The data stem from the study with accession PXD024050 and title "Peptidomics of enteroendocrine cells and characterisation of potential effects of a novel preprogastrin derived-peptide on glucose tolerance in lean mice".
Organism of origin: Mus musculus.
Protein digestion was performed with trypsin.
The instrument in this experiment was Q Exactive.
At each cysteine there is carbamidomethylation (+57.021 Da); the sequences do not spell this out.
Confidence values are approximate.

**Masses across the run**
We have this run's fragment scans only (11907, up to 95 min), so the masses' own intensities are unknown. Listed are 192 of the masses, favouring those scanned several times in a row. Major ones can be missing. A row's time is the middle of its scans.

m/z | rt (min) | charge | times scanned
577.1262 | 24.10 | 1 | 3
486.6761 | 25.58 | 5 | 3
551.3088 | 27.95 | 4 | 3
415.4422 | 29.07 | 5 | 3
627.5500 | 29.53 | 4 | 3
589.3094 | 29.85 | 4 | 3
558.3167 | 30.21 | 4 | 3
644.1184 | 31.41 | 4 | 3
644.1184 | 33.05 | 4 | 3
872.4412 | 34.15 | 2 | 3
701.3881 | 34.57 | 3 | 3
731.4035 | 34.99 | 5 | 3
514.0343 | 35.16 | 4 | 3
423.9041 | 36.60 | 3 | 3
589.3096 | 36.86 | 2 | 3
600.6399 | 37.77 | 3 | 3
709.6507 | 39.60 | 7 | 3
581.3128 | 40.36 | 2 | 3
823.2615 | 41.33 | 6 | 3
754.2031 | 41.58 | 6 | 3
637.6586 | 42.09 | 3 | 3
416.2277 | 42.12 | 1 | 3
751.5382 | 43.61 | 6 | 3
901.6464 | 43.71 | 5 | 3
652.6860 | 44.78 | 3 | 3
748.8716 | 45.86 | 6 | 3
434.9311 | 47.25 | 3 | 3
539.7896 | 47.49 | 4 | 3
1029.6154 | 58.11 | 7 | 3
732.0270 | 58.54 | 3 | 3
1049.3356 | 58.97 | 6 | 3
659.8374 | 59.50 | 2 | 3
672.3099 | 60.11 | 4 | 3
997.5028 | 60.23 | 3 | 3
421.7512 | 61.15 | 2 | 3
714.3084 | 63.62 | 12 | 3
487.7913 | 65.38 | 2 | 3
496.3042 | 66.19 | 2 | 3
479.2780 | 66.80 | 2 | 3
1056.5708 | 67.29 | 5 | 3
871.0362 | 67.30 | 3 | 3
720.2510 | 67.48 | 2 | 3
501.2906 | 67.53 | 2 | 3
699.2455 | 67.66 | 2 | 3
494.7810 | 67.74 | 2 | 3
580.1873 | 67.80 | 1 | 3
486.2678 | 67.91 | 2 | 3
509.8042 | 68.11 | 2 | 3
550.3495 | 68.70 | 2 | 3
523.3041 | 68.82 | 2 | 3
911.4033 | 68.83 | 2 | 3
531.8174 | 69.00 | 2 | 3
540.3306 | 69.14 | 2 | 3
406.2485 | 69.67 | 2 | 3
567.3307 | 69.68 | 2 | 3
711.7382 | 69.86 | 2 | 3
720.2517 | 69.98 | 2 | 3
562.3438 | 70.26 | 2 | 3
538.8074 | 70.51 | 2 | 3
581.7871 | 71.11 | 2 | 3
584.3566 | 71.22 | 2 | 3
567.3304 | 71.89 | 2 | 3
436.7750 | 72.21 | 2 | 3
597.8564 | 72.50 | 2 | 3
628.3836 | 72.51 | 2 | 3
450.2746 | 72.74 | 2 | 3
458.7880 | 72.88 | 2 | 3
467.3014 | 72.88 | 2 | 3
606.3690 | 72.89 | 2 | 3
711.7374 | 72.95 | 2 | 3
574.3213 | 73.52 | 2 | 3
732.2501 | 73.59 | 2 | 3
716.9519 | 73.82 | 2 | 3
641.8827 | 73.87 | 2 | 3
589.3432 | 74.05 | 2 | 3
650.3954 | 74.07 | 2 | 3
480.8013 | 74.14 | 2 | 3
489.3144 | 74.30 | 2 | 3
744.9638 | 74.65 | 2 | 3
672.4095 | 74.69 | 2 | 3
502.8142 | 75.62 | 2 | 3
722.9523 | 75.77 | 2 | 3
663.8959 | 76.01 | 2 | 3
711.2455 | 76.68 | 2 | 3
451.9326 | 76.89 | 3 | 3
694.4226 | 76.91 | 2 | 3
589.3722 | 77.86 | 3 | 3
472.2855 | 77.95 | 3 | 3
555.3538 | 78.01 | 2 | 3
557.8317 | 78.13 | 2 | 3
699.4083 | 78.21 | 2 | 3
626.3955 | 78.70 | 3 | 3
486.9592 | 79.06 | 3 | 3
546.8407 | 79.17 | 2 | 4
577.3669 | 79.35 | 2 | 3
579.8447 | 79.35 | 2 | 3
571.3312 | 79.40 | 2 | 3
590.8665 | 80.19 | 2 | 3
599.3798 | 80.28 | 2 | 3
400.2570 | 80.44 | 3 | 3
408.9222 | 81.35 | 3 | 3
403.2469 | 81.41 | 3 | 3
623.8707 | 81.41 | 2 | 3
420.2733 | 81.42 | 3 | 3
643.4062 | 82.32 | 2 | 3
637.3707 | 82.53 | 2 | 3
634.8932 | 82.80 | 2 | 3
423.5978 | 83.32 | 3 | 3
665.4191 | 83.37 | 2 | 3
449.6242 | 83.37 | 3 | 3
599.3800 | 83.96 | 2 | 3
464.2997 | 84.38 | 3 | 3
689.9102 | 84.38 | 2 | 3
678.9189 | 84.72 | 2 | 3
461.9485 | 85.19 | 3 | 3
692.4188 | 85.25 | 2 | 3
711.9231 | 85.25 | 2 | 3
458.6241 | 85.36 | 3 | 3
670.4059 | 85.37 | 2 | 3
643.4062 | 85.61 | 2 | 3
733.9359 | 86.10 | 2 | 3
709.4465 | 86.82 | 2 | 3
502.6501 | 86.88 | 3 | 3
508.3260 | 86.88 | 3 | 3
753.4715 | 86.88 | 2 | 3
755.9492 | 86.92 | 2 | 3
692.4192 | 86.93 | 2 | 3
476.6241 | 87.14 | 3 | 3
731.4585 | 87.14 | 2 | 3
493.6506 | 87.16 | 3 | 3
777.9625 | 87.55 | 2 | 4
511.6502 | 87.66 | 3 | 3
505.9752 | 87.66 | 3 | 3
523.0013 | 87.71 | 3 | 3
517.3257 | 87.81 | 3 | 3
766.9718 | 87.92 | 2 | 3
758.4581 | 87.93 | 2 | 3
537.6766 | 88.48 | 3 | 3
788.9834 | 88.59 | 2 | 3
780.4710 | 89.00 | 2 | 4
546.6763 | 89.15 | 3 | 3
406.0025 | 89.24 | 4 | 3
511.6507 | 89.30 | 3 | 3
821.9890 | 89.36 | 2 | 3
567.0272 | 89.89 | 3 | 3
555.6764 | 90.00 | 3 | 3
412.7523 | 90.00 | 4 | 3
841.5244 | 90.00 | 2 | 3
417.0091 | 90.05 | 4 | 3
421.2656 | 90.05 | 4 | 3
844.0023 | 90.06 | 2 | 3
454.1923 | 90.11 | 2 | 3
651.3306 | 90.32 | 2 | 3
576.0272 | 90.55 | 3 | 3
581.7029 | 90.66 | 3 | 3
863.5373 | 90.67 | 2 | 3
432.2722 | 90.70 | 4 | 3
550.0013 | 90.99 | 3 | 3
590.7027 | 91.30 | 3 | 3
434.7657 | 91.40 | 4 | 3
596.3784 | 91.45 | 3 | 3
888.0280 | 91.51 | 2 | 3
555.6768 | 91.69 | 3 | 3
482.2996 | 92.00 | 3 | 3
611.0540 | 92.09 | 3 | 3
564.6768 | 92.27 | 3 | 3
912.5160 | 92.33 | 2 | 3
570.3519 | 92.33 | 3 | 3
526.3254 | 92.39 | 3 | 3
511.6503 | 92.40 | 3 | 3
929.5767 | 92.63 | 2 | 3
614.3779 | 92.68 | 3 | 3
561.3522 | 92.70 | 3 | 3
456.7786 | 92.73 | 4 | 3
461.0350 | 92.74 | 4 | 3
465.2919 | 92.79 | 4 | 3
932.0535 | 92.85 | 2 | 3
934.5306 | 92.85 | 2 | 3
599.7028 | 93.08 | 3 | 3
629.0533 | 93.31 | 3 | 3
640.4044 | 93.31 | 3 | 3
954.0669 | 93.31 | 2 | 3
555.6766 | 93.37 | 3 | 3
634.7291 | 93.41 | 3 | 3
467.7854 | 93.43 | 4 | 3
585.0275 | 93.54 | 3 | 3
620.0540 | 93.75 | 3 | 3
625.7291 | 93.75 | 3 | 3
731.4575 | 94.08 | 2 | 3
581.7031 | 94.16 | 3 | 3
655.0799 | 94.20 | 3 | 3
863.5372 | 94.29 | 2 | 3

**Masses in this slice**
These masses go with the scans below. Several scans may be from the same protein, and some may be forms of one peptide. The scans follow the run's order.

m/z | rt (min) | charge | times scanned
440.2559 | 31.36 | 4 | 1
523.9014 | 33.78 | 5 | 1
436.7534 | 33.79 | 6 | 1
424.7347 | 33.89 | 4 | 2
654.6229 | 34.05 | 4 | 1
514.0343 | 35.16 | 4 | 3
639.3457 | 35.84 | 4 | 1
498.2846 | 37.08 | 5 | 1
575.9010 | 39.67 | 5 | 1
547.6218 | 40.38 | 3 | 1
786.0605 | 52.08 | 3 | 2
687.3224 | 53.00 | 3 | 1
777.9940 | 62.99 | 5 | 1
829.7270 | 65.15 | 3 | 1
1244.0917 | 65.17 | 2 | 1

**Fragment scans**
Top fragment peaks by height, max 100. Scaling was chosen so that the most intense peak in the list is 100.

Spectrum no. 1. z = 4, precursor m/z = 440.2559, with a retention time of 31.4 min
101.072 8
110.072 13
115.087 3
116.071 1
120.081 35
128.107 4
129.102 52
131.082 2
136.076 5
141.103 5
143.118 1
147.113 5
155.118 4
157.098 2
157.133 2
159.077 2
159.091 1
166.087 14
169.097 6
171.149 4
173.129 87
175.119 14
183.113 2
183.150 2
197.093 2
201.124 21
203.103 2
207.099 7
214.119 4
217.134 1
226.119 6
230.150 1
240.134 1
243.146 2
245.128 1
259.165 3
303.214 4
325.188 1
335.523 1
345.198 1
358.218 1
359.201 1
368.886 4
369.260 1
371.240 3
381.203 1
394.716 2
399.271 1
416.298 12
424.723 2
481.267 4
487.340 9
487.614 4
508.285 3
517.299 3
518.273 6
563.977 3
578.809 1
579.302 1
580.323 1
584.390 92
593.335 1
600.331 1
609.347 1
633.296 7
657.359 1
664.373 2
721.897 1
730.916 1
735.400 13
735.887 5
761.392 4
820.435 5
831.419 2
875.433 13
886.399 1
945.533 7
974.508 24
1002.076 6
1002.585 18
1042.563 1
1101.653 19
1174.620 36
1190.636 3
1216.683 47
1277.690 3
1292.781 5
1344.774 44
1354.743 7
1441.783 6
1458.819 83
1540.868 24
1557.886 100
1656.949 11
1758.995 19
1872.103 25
Match: TVVNKDVFRDPALKR (very strong, 99%)
Assigned peaks: y13 at 1557.89; y5 at 584.39; a2 at 173.13; y12 at 1458.82; y10 at 1216.68; y11 at 1344.77; b10 at 1174.62; Imm-F at 120.08; y13-17 at 1540.87; b2 at 201.12; y9 at 1101.65; y8 at 1002.59; y1 at 175.12; y3 at 416.30; y14 at 1656.95; y4 at 487.34; internal DVFR at 518.27; y12-17 at 1441.78; internal PA at 169.10; internal PA-28 at 141.10; internal VN at 214.12; y2 at 303.21; internal NK at 243.15; b2-18 at 183.11; y11-17(2+) at 664.37; y3-17 at 399.27; b6 at 657.36; y10-17(2+) at 600.33; b9-17 at 1042.56; b10-17(2+) at 579.30; b10-18(2+) at 578.81

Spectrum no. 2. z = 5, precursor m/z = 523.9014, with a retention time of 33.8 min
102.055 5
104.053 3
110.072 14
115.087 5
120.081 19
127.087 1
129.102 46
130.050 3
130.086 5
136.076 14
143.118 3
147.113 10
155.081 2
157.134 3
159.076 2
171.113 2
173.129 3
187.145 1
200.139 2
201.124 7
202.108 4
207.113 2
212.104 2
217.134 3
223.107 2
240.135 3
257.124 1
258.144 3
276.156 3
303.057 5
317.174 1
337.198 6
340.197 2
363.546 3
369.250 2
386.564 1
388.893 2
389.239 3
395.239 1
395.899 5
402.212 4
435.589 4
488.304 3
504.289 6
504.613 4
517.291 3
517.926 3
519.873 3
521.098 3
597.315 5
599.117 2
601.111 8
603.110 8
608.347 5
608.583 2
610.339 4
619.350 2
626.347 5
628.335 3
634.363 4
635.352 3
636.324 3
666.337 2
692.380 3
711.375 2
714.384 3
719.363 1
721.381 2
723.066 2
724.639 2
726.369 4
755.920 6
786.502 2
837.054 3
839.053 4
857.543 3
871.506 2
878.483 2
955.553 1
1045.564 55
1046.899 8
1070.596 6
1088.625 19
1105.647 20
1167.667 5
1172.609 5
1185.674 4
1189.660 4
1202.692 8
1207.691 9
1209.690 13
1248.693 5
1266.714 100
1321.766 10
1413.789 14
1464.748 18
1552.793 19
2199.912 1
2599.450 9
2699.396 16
Match: KAHLGTALKANPFGGASHAKGIVLEK (very strong, 99%)
Assigned peaks: y13 at 1266.71; y1-18 at 129.10; b11 at 1105.65; b11-17 at 1088.63; Imm-F at 120.08; y14 at 1413.79; Imm-H at 110.07; y12 at 1209.69; y1 at 147.11; b12 at 1202.69; b3 at 337.20; y15(2+) at 755.92; y15(3+) at 504.29; y1-17 at 130.09; Imm-E at 102.06; y13-18 at 1248.69; b6 at 608.35; b12-17 at 1185.67; y2-18 at 258.14; b4-17(2+) at 217.13; y3 at 389.24; y8 at 857.54; y2 at 276.16; internal LG-28 at 143.12; y4 at 488.30; internal LG at 171.11; internal NP at 212.10; b7(2+) at 340.20; b2 at 200.14; internal GT at 159.08; y7 at 786.50

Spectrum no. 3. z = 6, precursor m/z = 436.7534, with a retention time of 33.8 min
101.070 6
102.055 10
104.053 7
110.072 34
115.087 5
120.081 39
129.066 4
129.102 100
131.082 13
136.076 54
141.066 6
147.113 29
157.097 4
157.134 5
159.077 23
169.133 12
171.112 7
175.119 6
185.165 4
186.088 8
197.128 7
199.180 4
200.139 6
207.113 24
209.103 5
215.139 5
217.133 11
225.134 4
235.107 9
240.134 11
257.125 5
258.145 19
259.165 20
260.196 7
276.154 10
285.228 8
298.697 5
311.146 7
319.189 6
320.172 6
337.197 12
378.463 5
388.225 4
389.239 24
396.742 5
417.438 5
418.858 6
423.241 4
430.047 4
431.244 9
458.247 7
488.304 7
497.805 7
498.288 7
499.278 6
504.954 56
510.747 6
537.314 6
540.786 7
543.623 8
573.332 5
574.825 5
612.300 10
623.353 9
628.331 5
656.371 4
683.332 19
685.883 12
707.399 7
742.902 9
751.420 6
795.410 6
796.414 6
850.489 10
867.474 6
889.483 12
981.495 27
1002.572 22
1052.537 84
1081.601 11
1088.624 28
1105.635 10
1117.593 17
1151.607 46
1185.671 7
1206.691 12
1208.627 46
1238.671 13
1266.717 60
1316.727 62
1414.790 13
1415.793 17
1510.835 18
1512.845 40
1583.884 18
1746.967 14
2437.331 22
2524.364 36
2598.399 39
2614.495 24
Same neutral mass as scan 2, at another charge and at about the same time. Shared peaks include that scan's b2, b3, b11, y1, y2, y3, y4 and y13.
Match: KAHLGTALKANPFGGASHAKGIVLEK (strong, 90%)
Assigned peaks: y1-18 at 129.10; y13 at 1266.72; Imm-F at 120.08; Imm-H at 110.07; y1 at 147.11; b11-17 at 1088.62; y3 at 389.24; y2-18 at 258.15; y15 at 1510.84; b3 at 337.20; b4-17(2+) at 217.13; Imm-E at 102.06; b11 at 1105.64; y2 at 276.15; internal GGA at 186.09; y4 at 488.30; y9(2+) at 497.81; y14(2+) at 707.40; b12-17 at 1185.67; b3-17 at 320.17; b2 at 200.14; b3-18 at 319.19; b8(2+) at 396.74; b8-17(2+) at 388.23
Probably co-isolated: YAPVAKDLASRDVVSR [z=4] - y1 at 175.12; b2 at 235.11; y8 at 889.48; y9 at 1002.57; y10 at 1117.59; y12 at 1316.73; y13 at 1415.79; y14 at 1512.85; y15 at 1583.88

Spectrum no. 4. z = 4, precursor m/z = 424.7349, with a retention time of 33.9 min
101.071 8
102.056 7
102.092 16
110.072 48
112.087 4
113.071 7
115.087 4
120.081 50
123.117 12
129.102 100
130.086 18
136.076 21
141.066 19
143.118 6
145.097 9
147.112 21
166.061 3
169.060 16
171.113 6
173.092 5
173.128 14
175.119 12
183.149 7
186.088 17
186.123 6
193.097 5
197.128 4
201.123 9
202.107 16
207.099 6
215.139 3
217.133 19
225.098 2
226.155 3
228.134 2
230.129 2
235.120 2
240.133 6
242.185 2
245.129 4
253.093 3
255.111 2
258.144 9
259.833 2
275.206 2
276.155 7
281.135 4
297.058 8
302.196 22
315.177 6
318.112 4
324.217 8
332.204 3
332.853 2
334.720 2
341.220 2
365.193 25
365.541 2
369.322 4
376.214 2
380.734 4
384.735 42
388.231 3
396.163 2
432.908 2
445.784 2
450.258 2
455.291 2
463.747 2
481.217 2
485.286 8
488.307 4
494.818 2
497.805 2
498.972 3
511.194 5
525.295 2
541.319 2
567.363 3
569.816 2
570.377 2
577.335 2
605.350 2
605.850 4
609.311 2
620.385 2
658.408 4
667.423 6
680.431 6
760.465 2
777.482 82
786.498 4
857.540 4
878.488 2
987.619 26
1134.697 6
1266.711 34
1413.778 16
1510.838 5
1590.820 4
Compared with scan 2, the neutral mass is about 919.56 Da lighter. Shared peaks include scan 2's y1, y2, y4, y7, y8, y13 and y14. Moved by the same mass: scan 2's b11 to 186.09 (b2 here).
Match: ANPFGGASHAKGIVLEK (very strong, 99%)
Assigned peaks: y1-18 at 129.10; Imm-F at 120.08; Imm-H at 110.07; y13 at 1266.71; y1 at 147.11; y1-17 at 130.09; b2 at 186.09; y14 at 1413.78; b2-17 at 169.06; y2-18 at 258.14; Imm-E at 102.06; y2 at 276.16; y15 at 1510.84; y6 at 658.41; y8 at 857.54; y7 at 786.50; y4 at 488.31; y9(3+) at 332.20; y9(2+) at 497.81; y12(2+) at 605.35; y10(2+) at 541.32

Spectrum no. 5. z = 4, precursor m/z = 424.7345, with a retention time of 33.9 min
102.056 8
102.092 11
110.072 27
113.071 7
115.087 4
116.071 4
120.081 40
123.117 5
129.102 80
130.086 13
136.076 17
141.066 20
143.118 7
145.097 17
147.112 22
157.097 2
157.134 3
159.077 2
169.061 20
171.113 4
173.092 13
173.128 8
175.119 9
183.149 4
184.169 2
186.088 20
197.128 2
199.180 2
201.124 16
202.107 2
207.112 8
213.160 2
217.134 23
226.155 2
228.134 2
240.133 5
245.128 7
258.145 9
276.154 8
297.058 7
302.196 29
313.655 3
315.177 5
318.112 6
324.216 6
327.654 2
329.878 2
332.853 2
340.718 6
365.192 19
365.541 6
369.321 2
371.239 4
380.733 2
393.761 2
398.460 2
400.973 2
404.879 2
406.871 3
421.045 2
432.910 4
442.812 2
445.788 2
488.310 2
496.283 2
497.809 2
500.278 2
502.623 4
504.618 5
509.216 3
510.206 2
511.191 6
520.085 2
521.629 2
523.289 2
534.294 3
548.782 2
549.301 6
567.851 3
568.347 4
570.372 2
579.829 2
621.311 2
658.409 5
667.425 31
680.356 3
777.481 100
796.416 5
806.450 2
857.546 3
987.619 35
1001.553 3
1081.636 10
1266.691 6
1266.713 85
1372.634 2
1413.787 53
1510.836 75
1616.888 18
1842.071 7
Same precursor as scan 4 and at about the same time. Shared peaks include scan 4's y2, y4, y6, y8, y9(2+), y13, y14 and y15.
Match: ANPFGGASHAKGIVLEK (very strong, 99%)
Assigned peaks: y13 at 1266.71; y1-18 at 129.10; y15 at 1510.84; y14 at 1413.79; Imm-F at 120.08; Imm-H at 110.07; y1 at 147.11; b2-17 at 169.06; b2 at 186.09; y1-17 at 130.09; y10 at 1081.64; y2-18 at 258.15; y2 at 276.15; Imm-E at 102.06; y6 at 658.41; y8 at 857.55; y4 at 488.31; y7(2+) at 393.76; y9(2+) at 497.81

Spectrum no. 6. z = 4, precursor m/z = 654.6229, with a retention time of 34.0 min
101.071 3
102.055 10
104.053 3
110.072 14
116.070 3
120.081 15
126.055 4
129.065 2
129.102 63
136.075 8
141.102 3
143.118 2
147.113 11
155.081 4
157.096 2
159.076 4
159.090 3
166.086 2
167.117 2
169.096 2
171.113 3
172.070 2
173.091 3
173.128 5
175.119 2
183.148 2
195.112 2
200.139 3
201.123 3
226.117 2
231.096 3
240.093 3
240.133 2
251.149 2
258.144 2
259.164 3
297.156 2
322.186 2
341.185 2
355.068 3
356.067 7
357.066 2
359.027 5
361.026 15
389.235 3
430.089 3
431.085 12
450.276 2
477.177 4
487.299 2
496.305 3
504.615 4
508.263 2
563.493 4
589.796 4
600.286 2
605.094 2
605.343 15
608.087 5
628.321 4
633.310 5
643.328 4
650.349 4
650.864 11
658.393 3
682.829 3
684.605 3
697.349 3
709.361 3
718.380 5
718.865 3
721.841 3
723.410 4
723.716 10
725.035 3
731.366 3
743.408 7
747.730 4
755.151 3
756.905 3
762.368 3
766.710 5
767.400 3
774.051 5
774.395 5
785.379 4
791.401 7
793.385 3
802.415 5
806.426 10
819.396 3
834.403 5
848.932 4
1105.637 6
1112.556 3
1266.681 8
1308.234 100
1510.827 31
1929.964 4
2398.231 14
Same neutral mass as scan 2, at another charge and at about the same time. Recurring here: that scan's b2, b11, y1 and y3.
Match: KAHLGTALKANPFGGASHAKGIVLEK (strong, 90%)
Assigned peaks: prec(2+) at 1308.23; y1-18 at 129.10; y15 at 1510.83; y12(2+) at 605.34; Imm-F at 120.08; Imm-H at 110.07; y1 at 147.11; Imm-E at 102.06; y13 at 1266.68; b11 at 1105.64; b15-18(2+) at 723.41; b2 at 200.14; y3 at 389.24; b10(2+) at 496.31; b4 at 450.28; b10-18(2+) at 487.30; y2-18 at 258.14

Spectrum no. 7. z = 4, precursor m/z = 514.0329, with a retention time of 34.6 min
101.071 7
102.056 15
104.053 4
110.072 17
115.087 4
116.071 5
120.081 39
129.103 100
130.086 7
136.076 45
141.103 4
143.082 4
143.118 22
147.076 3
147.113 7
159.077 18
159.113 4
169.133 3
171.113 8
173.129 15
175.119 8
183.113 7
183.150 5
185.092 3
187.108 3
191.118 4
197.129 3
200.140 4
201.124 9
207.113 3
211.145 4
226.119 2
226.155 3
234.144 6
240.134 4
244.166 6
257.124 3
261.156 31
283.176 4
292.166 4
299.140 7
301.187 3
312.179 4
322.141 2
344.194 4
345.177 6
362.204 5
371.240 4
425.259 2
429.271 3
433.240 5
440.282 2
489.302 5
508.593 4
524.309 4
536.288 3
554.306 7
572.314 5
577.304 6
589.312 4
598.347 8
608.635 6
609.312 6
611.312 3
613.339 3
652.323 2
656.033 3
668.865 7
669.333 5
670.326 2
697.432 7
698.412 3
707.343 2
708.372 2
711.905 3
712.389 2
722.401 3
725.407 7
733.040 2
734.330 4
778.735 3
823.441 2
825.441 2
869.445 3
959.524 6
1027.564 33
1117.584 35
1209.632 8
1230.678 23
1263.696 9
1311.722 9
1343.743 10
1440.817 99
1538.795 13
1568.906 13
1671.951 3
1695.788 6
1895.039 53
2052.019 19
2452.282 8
Match: SAYYKPLLSAEEAAKQRK (very strong, 99%)
Assigned peaks: y1-18 at 129.10; y13 at 1440.82; y16 at 1895.04; Imm-Y at 136.08; y10 at 1117.58; y11 at 1230.68; b2 at 159.08; Imm-E at 102.06; y14 at 1568.91; y12 at 1343.74; y1 at 147.11; y1-17 at 130.09; Imm-Q at 101.07; y8 at 959.52; y9(3+) at 344.19; y13-18(2+) at 711.91; y17(3+) at 656.03; b7 at 823.44; y13-17(2+) at 712.39; b3 at 322.14

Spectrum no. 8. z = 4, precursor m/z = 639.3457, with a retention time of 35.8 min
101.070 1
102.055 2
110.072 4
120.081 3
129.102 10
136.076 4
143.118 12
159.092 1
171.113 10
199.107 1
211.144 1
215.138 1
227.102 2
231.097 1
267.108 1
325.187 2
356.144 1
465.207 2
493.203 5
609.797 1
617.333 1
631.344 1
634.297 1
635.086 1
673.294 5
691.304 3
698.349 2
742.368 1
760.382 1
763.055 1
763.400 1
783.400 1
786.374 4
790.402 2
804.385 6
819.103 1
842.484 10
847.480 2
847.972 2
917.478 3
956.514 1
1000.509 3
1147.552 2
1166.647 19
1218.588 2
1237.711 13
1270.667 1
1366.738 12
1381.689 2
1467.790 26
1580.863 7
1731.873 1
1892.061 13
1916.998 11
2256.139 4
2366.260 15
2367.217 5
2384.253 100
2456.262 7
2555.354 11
Match: VAPEEHPTLLTEAPLNPKANREK (very strong, 99%)
Assigned peaks: y21 at 2384.25; y13 at 1467.79; y10 at 1166.65; y21-18 at 2366.26; y17 at 1892.06; y11 at 1237.71; a2 at 143.12; y12 at 1366.74; y7 at 842.48; y1-18 at 129.10; b2 at 171.11; y14 at 1580.86; internal PEEH at 493.20; y21-17 at 2367.22; Imm-H at 110.07; internal PEEHPT at 691.30; internal PLN at 325.19; y15(2+) at 847.48; Imm-E at 102.06; internal PE at 227.10; internal EHPT at 465.21; internal PEE at 356.14; y22(3+) at 819.10; internal PT at 199.11; y5 at 617.33; y8 at 956.51; internal EH at 267.11; internal TE at 231.10; internal TL at 215.14; prec-17(4+) at 635.09; internal PL at 211.14

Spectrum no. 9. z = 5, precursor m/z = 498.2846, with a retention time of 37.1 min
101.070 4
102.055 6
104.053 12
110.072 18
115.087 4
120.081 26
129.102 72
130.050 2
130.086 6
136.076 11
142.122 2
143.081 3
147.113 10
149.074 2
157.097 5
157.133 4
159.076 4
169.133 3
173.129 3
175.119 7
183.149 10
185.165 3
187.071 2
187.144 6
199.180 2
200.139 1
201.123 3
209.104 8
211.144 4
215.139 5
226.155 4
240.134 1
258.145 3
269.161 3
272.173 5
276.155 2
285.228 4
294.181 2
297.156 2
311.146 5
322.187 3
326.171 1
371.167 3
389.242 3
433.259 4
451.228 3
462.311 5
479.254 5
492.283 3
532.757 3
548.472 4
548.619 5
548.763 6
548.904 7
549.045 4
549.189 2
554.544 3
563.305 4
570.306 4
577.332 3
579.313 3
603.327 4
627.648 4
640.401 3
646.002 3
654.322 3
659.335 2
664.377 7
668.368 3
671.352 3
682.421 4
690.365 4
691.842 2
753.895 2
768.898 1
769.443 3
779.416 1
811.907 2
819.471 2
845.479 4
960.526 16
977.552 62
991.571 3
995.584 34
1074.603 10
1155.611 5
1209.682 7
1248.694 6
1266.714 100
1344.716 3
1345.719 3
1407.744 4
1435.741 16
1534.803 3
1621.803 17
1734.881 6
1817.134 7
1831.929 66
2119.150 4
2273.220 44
Against scan 6, this peptide measures about 128.08 Da lighter. Recurring here: that scan's y1 and y3. Moved by the same mass: scan 6's b11 to 977.55 (b10 here).
Match: AHLGTALKANPFGGASHAKGIVLEK (strong, 90%)
Assigned peaks: y13 at 1266.71; y1-18 at 129.10; b10 at 977.55; Imm-F at 120.08; Imm-H at 110.07; b10-17 at 960.53; y1 at 147.11; b11 at 1074.60; b2 at 209.10; b7 at 664.38; y13-18 at 1248.69; y1-17 at 130.09; Imm-E at 102.06; y3 at 389.24; b3 at 322.19; y2-18 at 258.15; y6-18 at 640.40; b14(2+) at 668.37; y2 at 276.16

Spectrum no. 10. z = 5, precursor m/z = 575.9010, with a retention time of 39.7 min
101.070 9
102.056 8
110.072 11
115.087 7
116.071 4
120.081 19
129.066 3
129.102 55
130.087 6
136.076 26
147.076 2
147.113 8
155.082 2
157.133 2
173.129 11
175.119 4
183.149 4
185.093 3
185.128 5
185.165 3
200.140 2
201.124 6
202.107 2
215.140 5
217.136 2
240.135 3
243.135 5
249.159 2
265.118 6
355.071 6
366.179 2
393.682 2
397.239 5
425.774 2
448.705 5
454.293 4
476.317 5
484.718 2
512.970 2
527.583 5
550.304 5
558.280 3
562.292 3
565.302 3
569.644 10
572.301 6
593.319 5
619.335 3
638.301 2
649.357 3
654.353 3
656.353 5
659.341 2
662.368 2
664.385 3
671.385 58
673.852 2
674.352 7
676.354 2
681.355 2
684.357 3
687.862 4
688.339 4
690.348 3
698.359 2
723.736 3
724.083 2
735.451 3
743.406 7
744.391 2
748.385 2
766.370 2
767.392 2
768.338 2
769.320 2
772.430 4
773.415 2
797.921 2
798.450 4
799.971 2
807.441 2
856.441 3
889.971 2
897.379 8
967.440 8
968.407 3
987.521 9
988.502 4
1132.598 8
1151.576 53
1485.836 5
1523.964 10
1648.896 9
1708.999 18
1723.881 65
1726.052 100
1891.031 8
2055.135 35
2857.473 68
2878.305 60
Match: QGTFHSQQALEYGTKLVGGTTPGKGGQK (strong, 90%)
Assigned peaks: y7 at 671.39; y1-18 at 129.10; b22(2+) at 1151.58; Imm-Y at 136.08; Imm-F at 120.08; Imm-H at 110.07; a1 at 101.07; y11 at 987.52; y17 at 1648.90; y1 at 147.11; b8-17 at 897.38; y19 at 1891.03; Imm-E at 102.06; b9-18 at 967.44; y1-17 at 130.09; prec-18(5+) at 572.30; y17(3+) at 550.30; y16 at 1485.84; b8-18(2+) at 448.71; y18(3+) at 593.32; y8 at 772.43; y9-17 at 856.44; y14(2+) at 664.39; y7-17 at 654.35; b7-18 at 768.34; b7(2+) at 393.68; b7-17 at 769.32; b9-17(2+) at 484.72

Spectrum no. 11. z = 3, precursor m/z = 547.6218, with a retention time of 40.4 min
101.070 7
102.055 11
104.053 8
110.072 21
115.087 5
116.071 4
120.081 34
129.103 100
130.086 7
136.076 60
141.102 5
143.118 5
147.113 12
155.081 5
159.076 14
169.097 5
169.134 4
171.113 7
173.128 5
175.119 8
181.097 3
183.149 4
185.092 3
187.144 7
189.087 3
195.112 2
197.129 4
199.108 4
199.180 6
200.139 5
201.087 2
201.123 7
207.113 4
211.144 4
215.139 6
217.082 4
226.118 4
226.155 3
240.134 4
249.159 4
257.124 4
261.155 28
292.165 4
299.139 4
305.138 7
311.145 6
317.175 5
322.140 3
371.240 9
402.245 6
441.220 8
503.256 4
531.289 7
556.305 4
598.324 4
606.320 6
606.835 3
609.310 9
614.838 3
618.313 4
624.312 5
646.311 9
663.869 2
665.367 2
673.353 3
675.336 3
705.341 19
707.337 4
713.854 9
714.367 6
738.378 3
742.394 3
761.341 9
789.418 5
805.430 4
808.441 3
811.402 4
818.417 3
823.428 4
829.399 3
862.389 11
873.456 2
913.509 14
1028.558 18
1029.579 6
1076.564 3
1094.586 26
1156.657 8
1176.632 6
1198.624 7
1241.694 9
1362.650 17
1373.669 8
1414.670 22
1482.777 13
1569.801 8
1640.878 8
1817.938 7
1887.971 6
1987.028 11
Against scan 7, this peptide measures about 412.26 Da lighter. Shared peaks include that scan's b2, b3, b7 and y1. Moved by the same mass: scan 7's y10 to 705.34 (y7 here), y11 to 818.42 (y8 here), y13 to 1028.56 (y10 here), y14 to 1156.66 (y11 here), y16 to 1482.78 (y13 here).
Match: SAYYKPLLSAEEAAK (very strong, 99%)
Assigned peaks: y1-18 at 129.10; Imm-Y at 136.08; b10 at 1094.59; y7 at 705.34; y10 at 1028.56; b2 at 159.08; y13 at 1482.78; y1 at 147.11; Imm-E at 102.06; y11 at 1156.66; y1-17 at 130.09; y2-17 at 201.12; y2-18 at 200.14; b7 at 823.43; y6 at 618.31; b7-18 at 805.43; y8 at 818.42; b3 at 322.14

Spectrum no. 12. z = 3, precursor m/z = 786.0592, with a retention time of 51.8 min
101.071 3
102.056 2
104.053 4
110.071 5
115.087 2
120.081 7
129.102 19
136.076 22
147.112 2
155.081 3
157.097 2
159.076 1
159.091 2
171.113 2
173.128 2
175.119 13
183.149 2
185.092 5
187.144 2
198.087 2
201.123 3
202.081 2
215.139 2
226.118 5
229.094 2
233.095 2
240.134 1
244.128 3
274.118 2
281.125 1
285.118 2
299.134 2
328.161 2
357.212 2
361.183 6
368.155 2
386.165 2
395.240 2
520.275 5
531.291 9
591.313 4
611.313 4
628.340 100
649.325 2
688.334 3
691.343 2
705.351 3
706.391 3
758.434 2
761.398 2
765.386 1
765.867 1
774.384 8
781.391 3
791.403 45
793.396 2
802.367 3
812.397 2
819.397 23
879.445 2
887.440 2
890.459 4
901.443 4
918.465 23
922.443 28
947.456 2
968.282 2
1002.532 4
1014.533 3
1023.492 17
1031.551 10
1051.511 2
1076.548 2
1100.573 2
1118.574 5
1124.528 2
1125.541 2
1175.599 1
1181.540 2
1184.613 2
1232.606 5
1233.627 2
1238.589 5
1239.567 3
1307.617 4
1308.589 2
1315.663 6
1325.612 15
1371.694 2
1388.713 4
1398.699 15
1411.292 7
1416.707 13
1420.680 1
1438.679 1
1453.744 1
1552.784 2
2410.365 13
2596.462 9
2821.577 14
Match: KDLYANNVLSGGTTMYPGIADR (very strong, 99%)
Assigned peaks: y6 at 628.34; y7 at 791.40; y8 at 922.44; b7 at 819.40; b8 at 918.47; Imm-Y at 136.08; y9 at 1023.49; y13 at 1325.61; b14-18 at 1416.71; y1 at 175.12; b9 at 1031.55; y5 at 531.29; y7-17 at 774.38; b13-18 at 1315.66; y3 at 361.18; b10 at 1118.57; y12 at 1238.59; b12 at 1232.61; b4 at 520.28; b2-18 at 226.12; Imm-M at 104.05; y13-18 at 1307.62; y6-17 at 611.31; b5 at 591.31; b8-17 at 901.44; b6 at 705.35; b7-17 at 802.37; b2 at 244.13; b6-17 at 688.33; b9-17 at 1014.53; internal PG at 155.08; internal LS at 201.12; y10 isotope at 1125.54; b3 at 357.21; y10 at 1124.53; y13-17 at 1308.59; internal TM at 233.10; b10-18 at 1100.57; internal LS-28 at 173.13; internal NN at 229.09; internal SGG at 202.08; internal NNV at 328.16; internal GI at 171.11; internal GT at 159.08; b11 at 1175.60; y14 at 1438.68; y14-18 at 1420.68

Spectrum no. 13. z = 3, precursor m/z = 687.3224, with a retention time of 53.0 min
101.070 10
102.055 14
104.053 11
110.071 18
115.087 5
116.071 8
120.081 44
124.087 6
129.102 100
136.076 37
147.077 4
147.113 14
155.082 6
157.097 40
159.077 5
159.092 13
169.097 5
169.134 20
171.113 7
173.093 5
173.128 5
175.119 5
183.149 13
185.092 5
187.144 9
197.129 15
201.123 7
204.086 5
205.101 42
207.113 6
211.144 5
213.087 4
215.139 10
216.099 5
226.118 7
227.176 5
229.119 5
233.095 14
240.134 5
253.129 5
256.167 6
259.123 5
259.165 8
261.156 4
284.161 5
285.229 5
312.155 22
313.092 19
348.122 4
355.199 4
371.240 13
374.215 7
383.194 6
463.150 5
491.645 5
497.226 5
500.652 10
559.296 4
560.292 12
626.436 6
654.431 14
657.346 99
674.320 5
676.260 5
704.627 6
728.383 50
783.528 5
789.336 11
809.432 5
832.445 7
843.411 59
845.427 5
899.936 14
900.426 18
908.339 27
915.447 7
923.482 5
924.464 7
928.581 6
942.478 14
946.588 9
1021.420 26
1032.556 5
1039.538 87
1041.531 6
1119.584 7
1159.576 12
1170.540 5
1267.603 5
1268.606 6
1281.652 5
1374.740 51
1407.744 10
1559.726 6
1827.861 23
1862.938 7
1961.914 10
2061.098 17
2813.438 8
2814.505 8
Match: TMDDMGKEIPVDAPWQAR (very strong, 99%)
Assigned peaks: y5 at 657.35; y9 at 1039.54; y7 at 843.41; y6 at 728.38; a2 at 205.10; b8 at 908.34; b9 at 1021.42; y16 at 1827.86; internal PVD at 312.16; b2 at 233.10; y8 at 942.48; Imm-E at 102.06; Imm-W at 159.09; y4 at 560.29; Imm-M at 104.05; Imm-Q at 101.07; y3 at 374.22; y8-18 at 924.46; internal PVDA at 383.19; y1 at 175.12; b4 at 463.15; y11 at 1281.65; b3 at 348.12

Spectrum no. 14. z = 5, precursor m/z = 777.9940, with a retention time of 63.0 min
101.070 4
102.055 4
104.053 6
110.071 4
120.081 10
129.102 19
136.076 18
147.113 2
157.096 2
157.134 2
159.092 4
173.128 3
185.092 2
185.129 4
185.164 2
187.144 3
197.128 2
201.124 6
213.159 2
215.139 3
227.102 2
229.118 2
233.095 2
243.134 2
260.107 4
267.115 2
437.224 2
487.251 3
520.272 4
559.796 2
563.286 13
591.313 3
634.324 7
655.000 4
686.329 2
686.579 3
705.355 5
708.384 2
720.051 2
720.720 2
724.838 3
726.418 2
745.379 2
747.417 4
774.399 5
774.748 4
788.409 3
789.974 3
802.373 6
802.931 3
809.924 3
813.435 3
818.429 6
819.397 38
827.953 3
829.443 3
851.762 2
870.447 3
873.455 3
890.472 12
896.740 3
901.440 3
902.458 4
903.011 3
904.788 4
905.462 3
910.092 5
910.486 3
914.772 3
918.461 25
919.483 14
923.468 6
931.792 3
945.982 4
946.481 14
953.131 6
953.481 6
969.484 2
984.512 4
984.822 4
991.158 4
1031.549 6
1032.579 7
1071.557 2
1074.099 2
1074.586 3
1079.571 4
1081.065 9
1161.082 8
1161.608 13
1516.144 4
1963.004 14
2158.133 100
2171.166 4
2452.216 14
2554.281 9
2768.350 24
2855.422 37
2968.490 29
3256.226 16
Against scan 12, the neutral mass is about 1529.78 Da heavier. Shared peaks include that scan's b4, b5, b6, b7, b8 and b9. Shifted by that mass: scan 12's y6 to 2158.13 (y20 here), y8 to 2452.22 (y22 here), y12 to 2768.35 (y26 here), y13 to 2855.42 (y27 here), y14 to 2968.49 (y28 here).
Match: KDLYANNVLSGGTTMYPGIADRMQKEITALAPSTMK (very strong, 99%)
Assigned peaks: y20 at 2158.13; b7 at 819.40; y27 at 2855.42; y28 at 2968.49; b8 at 918.46; y26 at 2768.35; y1-18 at 129.10; Imm-Y at 136.08; y9 at 919.48; y22 at 2452.22; y11 at 1161.61; y5 at 563.29; a8 at 890.47; y21(2+) at 1161.08; y10 at 1032.58; y6 at 634.32; b7-17 at 802.37; y26(3+) at 923.47; b9 at 1031.55; internal LS at 201.12; Imm-M at 104.05; y8 at 818.43; y21(3+) at 774.40; b6 at 705.36; y7 at 747.42; b4 at 520.27; y9-17 at 902.46; Imm-Q at 101.07; internal MQ at 260.11; y17(2+) at 945.98; internal IA at 185.13; y20(2+) at 1079.57; Imm-E at 102.06; internal IT at 215.14; internal LS-28 at 173.13; internal IT-28 at 187.14; b8-17 at 901.44; y16(2+) at 910.49; b5 at 591.31; internal PS at 185.09; internal DL at 229.12; y20(3+) at 720.05; internal PS-28 at 157.10; y23(3+) at 851.76; internal TM at 233.10; internal VL at 213.16; y1 at 147.11; internal VL-28 at 185.16; b2-17 at 227.10; b10(2+) at 559.80; internal IA-28 at 157.13; internal EI at 243.13; internal IT-18 at 197.13

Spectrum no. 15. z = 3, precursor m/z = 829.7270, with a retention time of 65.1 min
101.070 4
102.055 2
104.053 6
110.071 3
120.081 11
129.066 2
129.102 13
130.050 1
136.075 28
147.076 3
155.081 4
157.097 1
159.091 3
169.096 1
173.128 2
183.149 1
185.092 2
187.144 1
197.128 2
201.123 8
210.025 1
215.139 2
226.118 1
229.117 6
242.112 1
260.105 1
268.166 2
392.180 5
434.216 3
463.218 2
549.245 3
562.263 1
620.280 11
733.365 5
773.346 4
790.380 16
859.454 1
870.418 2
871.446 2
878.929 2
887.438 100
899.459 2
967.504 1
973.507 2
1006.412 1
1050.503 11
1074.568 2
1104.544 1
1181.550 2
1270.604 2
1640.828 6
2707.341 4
Match: DLYANNVLSGGTTMYPGIADRMQ (very strong, 99%)
Assigned peaks: y8 at 887.44; Imm-Y at 136.08; b7 at 790.38; y9 at 1050.50; y5 at 620.28; a2 at 201.12; Imm-M at 104.05; b2 at 229.12; b3 at 392.18; y6 at 733.37; internal PG at 155.08; b7-17 at 773.35; Imm-Q at 101.07; y3 at 434.22; y4 at 549.25; y1 at 147.08; y10 at 1181.55; b4 at 463.22; y8-17 at 870.42; internal PGI at 268.17; y1-18 at 129.07; y2-18 at 260.11; y1-17 at 130.05; b11 at 1104.54

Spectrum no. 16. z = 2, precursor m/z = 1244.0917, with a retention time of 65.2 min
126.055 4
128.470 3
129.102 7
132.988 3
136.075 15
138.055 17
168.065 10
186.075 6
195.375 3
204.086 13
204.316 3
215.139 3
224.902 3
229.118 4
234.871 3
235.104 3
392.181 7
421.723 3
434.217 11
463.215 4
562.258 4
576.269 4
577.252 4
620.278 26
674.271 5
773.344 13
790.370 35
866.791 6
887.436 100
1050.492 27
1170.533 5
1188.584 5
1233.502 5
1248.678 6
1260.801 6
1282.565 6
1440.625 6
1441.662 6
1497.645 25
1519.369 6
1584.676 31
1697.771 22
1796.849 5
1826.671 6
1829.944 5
Same neutral mass as scan 15, in a different charge state and at about the same time. Shared peaks include that scan's b2, b3, b4, b7, y3, y5, y8 and y9.
Match: DLYANNVLSGGTTMYPGIADRMQ (very strong, 99%)
Assigned peaks: y8 at 887.44; b7 at 790.37; y15 at 1584.68; y9 at 1050.49; y5 at 620.28; y14 at 1497.65; b16 at 1697.77; Imm-Y at 136.08; b7-17 at 773.34; y3 at 434.22; b3 at 392.18; y11 at 1282.57; y13 at 1440.63; y17 at 1796.85; b6-17 at 674.27; b4 at 463.22; b2 at 229.12; b5 at 577.25; internal YA at 235.10

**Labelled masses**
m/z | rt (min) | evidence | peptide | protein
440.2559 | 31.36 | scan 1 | TVVNKDVFRDPALKR | Rpl27
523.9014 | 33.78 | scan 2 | KAHLGTALKANPFGGASHAKGIVLEK | Rps23
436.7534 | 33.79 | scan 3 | KAHLGTALKANPFGGASHAKGIVLEK | Rps23
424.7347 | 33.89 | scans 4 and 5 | ANPFGGASHAKGIVLEK | Rps23
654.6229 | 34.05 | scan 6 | KAHLGTALKANPFGGASHAKGIVLEK | Rps23
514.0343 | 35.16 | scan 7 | SAYYKPLLSAEEAAKQRK | Snd1
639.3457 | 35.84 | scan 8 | VAPEEHPTLLTEAPLNPKANREK | Acta2 (or a close relative)
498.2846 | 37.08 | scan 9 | AHLGTALKANPFGGASHAKGIVLEK | Rps23
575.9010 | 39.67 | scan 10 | QGTFHSQQALEYGTKLVGGTTPGKGGQK | Suclg1
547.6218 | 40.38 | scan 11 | SAYYKPLLSAEEAAK | Snd1
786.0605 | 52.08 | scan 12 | KDLYANNVLSGGTTMYPGIADR | Acta2 (or a close relative)
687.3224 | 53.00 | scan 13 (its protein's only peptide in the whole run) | TMDDMGKEIPVDAPWQAR | Maoa (rests on one peptide)
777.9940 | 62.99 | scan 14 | KDLYANNVLSGGTTMYPGIADRMQKEITALAPSTMK | Acta2 (or a close relative)
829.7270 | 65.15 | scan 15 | DLYANNVLSGGTTMYPGIADRMQ | Acta2 (or a close relative)
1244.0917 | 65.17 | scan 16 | DLYANNVLSGGTTMYPGIADRMQ | Acta2 (or a close relative)

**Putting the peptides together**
- Scans 2, 3, 4, 5, 6 and 9: 3 peptides of Small ribosomal subunit protein uS12 (Rps23, P62267). These scans cover residues 29-54 of its 143 residues.
- Scans 7 and 11: 2 peptides of Staphylococcal nuclease domain-containing protein 1 (Snd1, Q78PY7). These scans cover residues 637-654 of its 910 residues.
- Scans 8, 12, 14, 15 and 16: 4 peptides of Actin, aortic smooth muscle (Acta2, P62737). These scans cover residues 98-120 and 293-328 of its 377 residues. Each could also come from a close relative.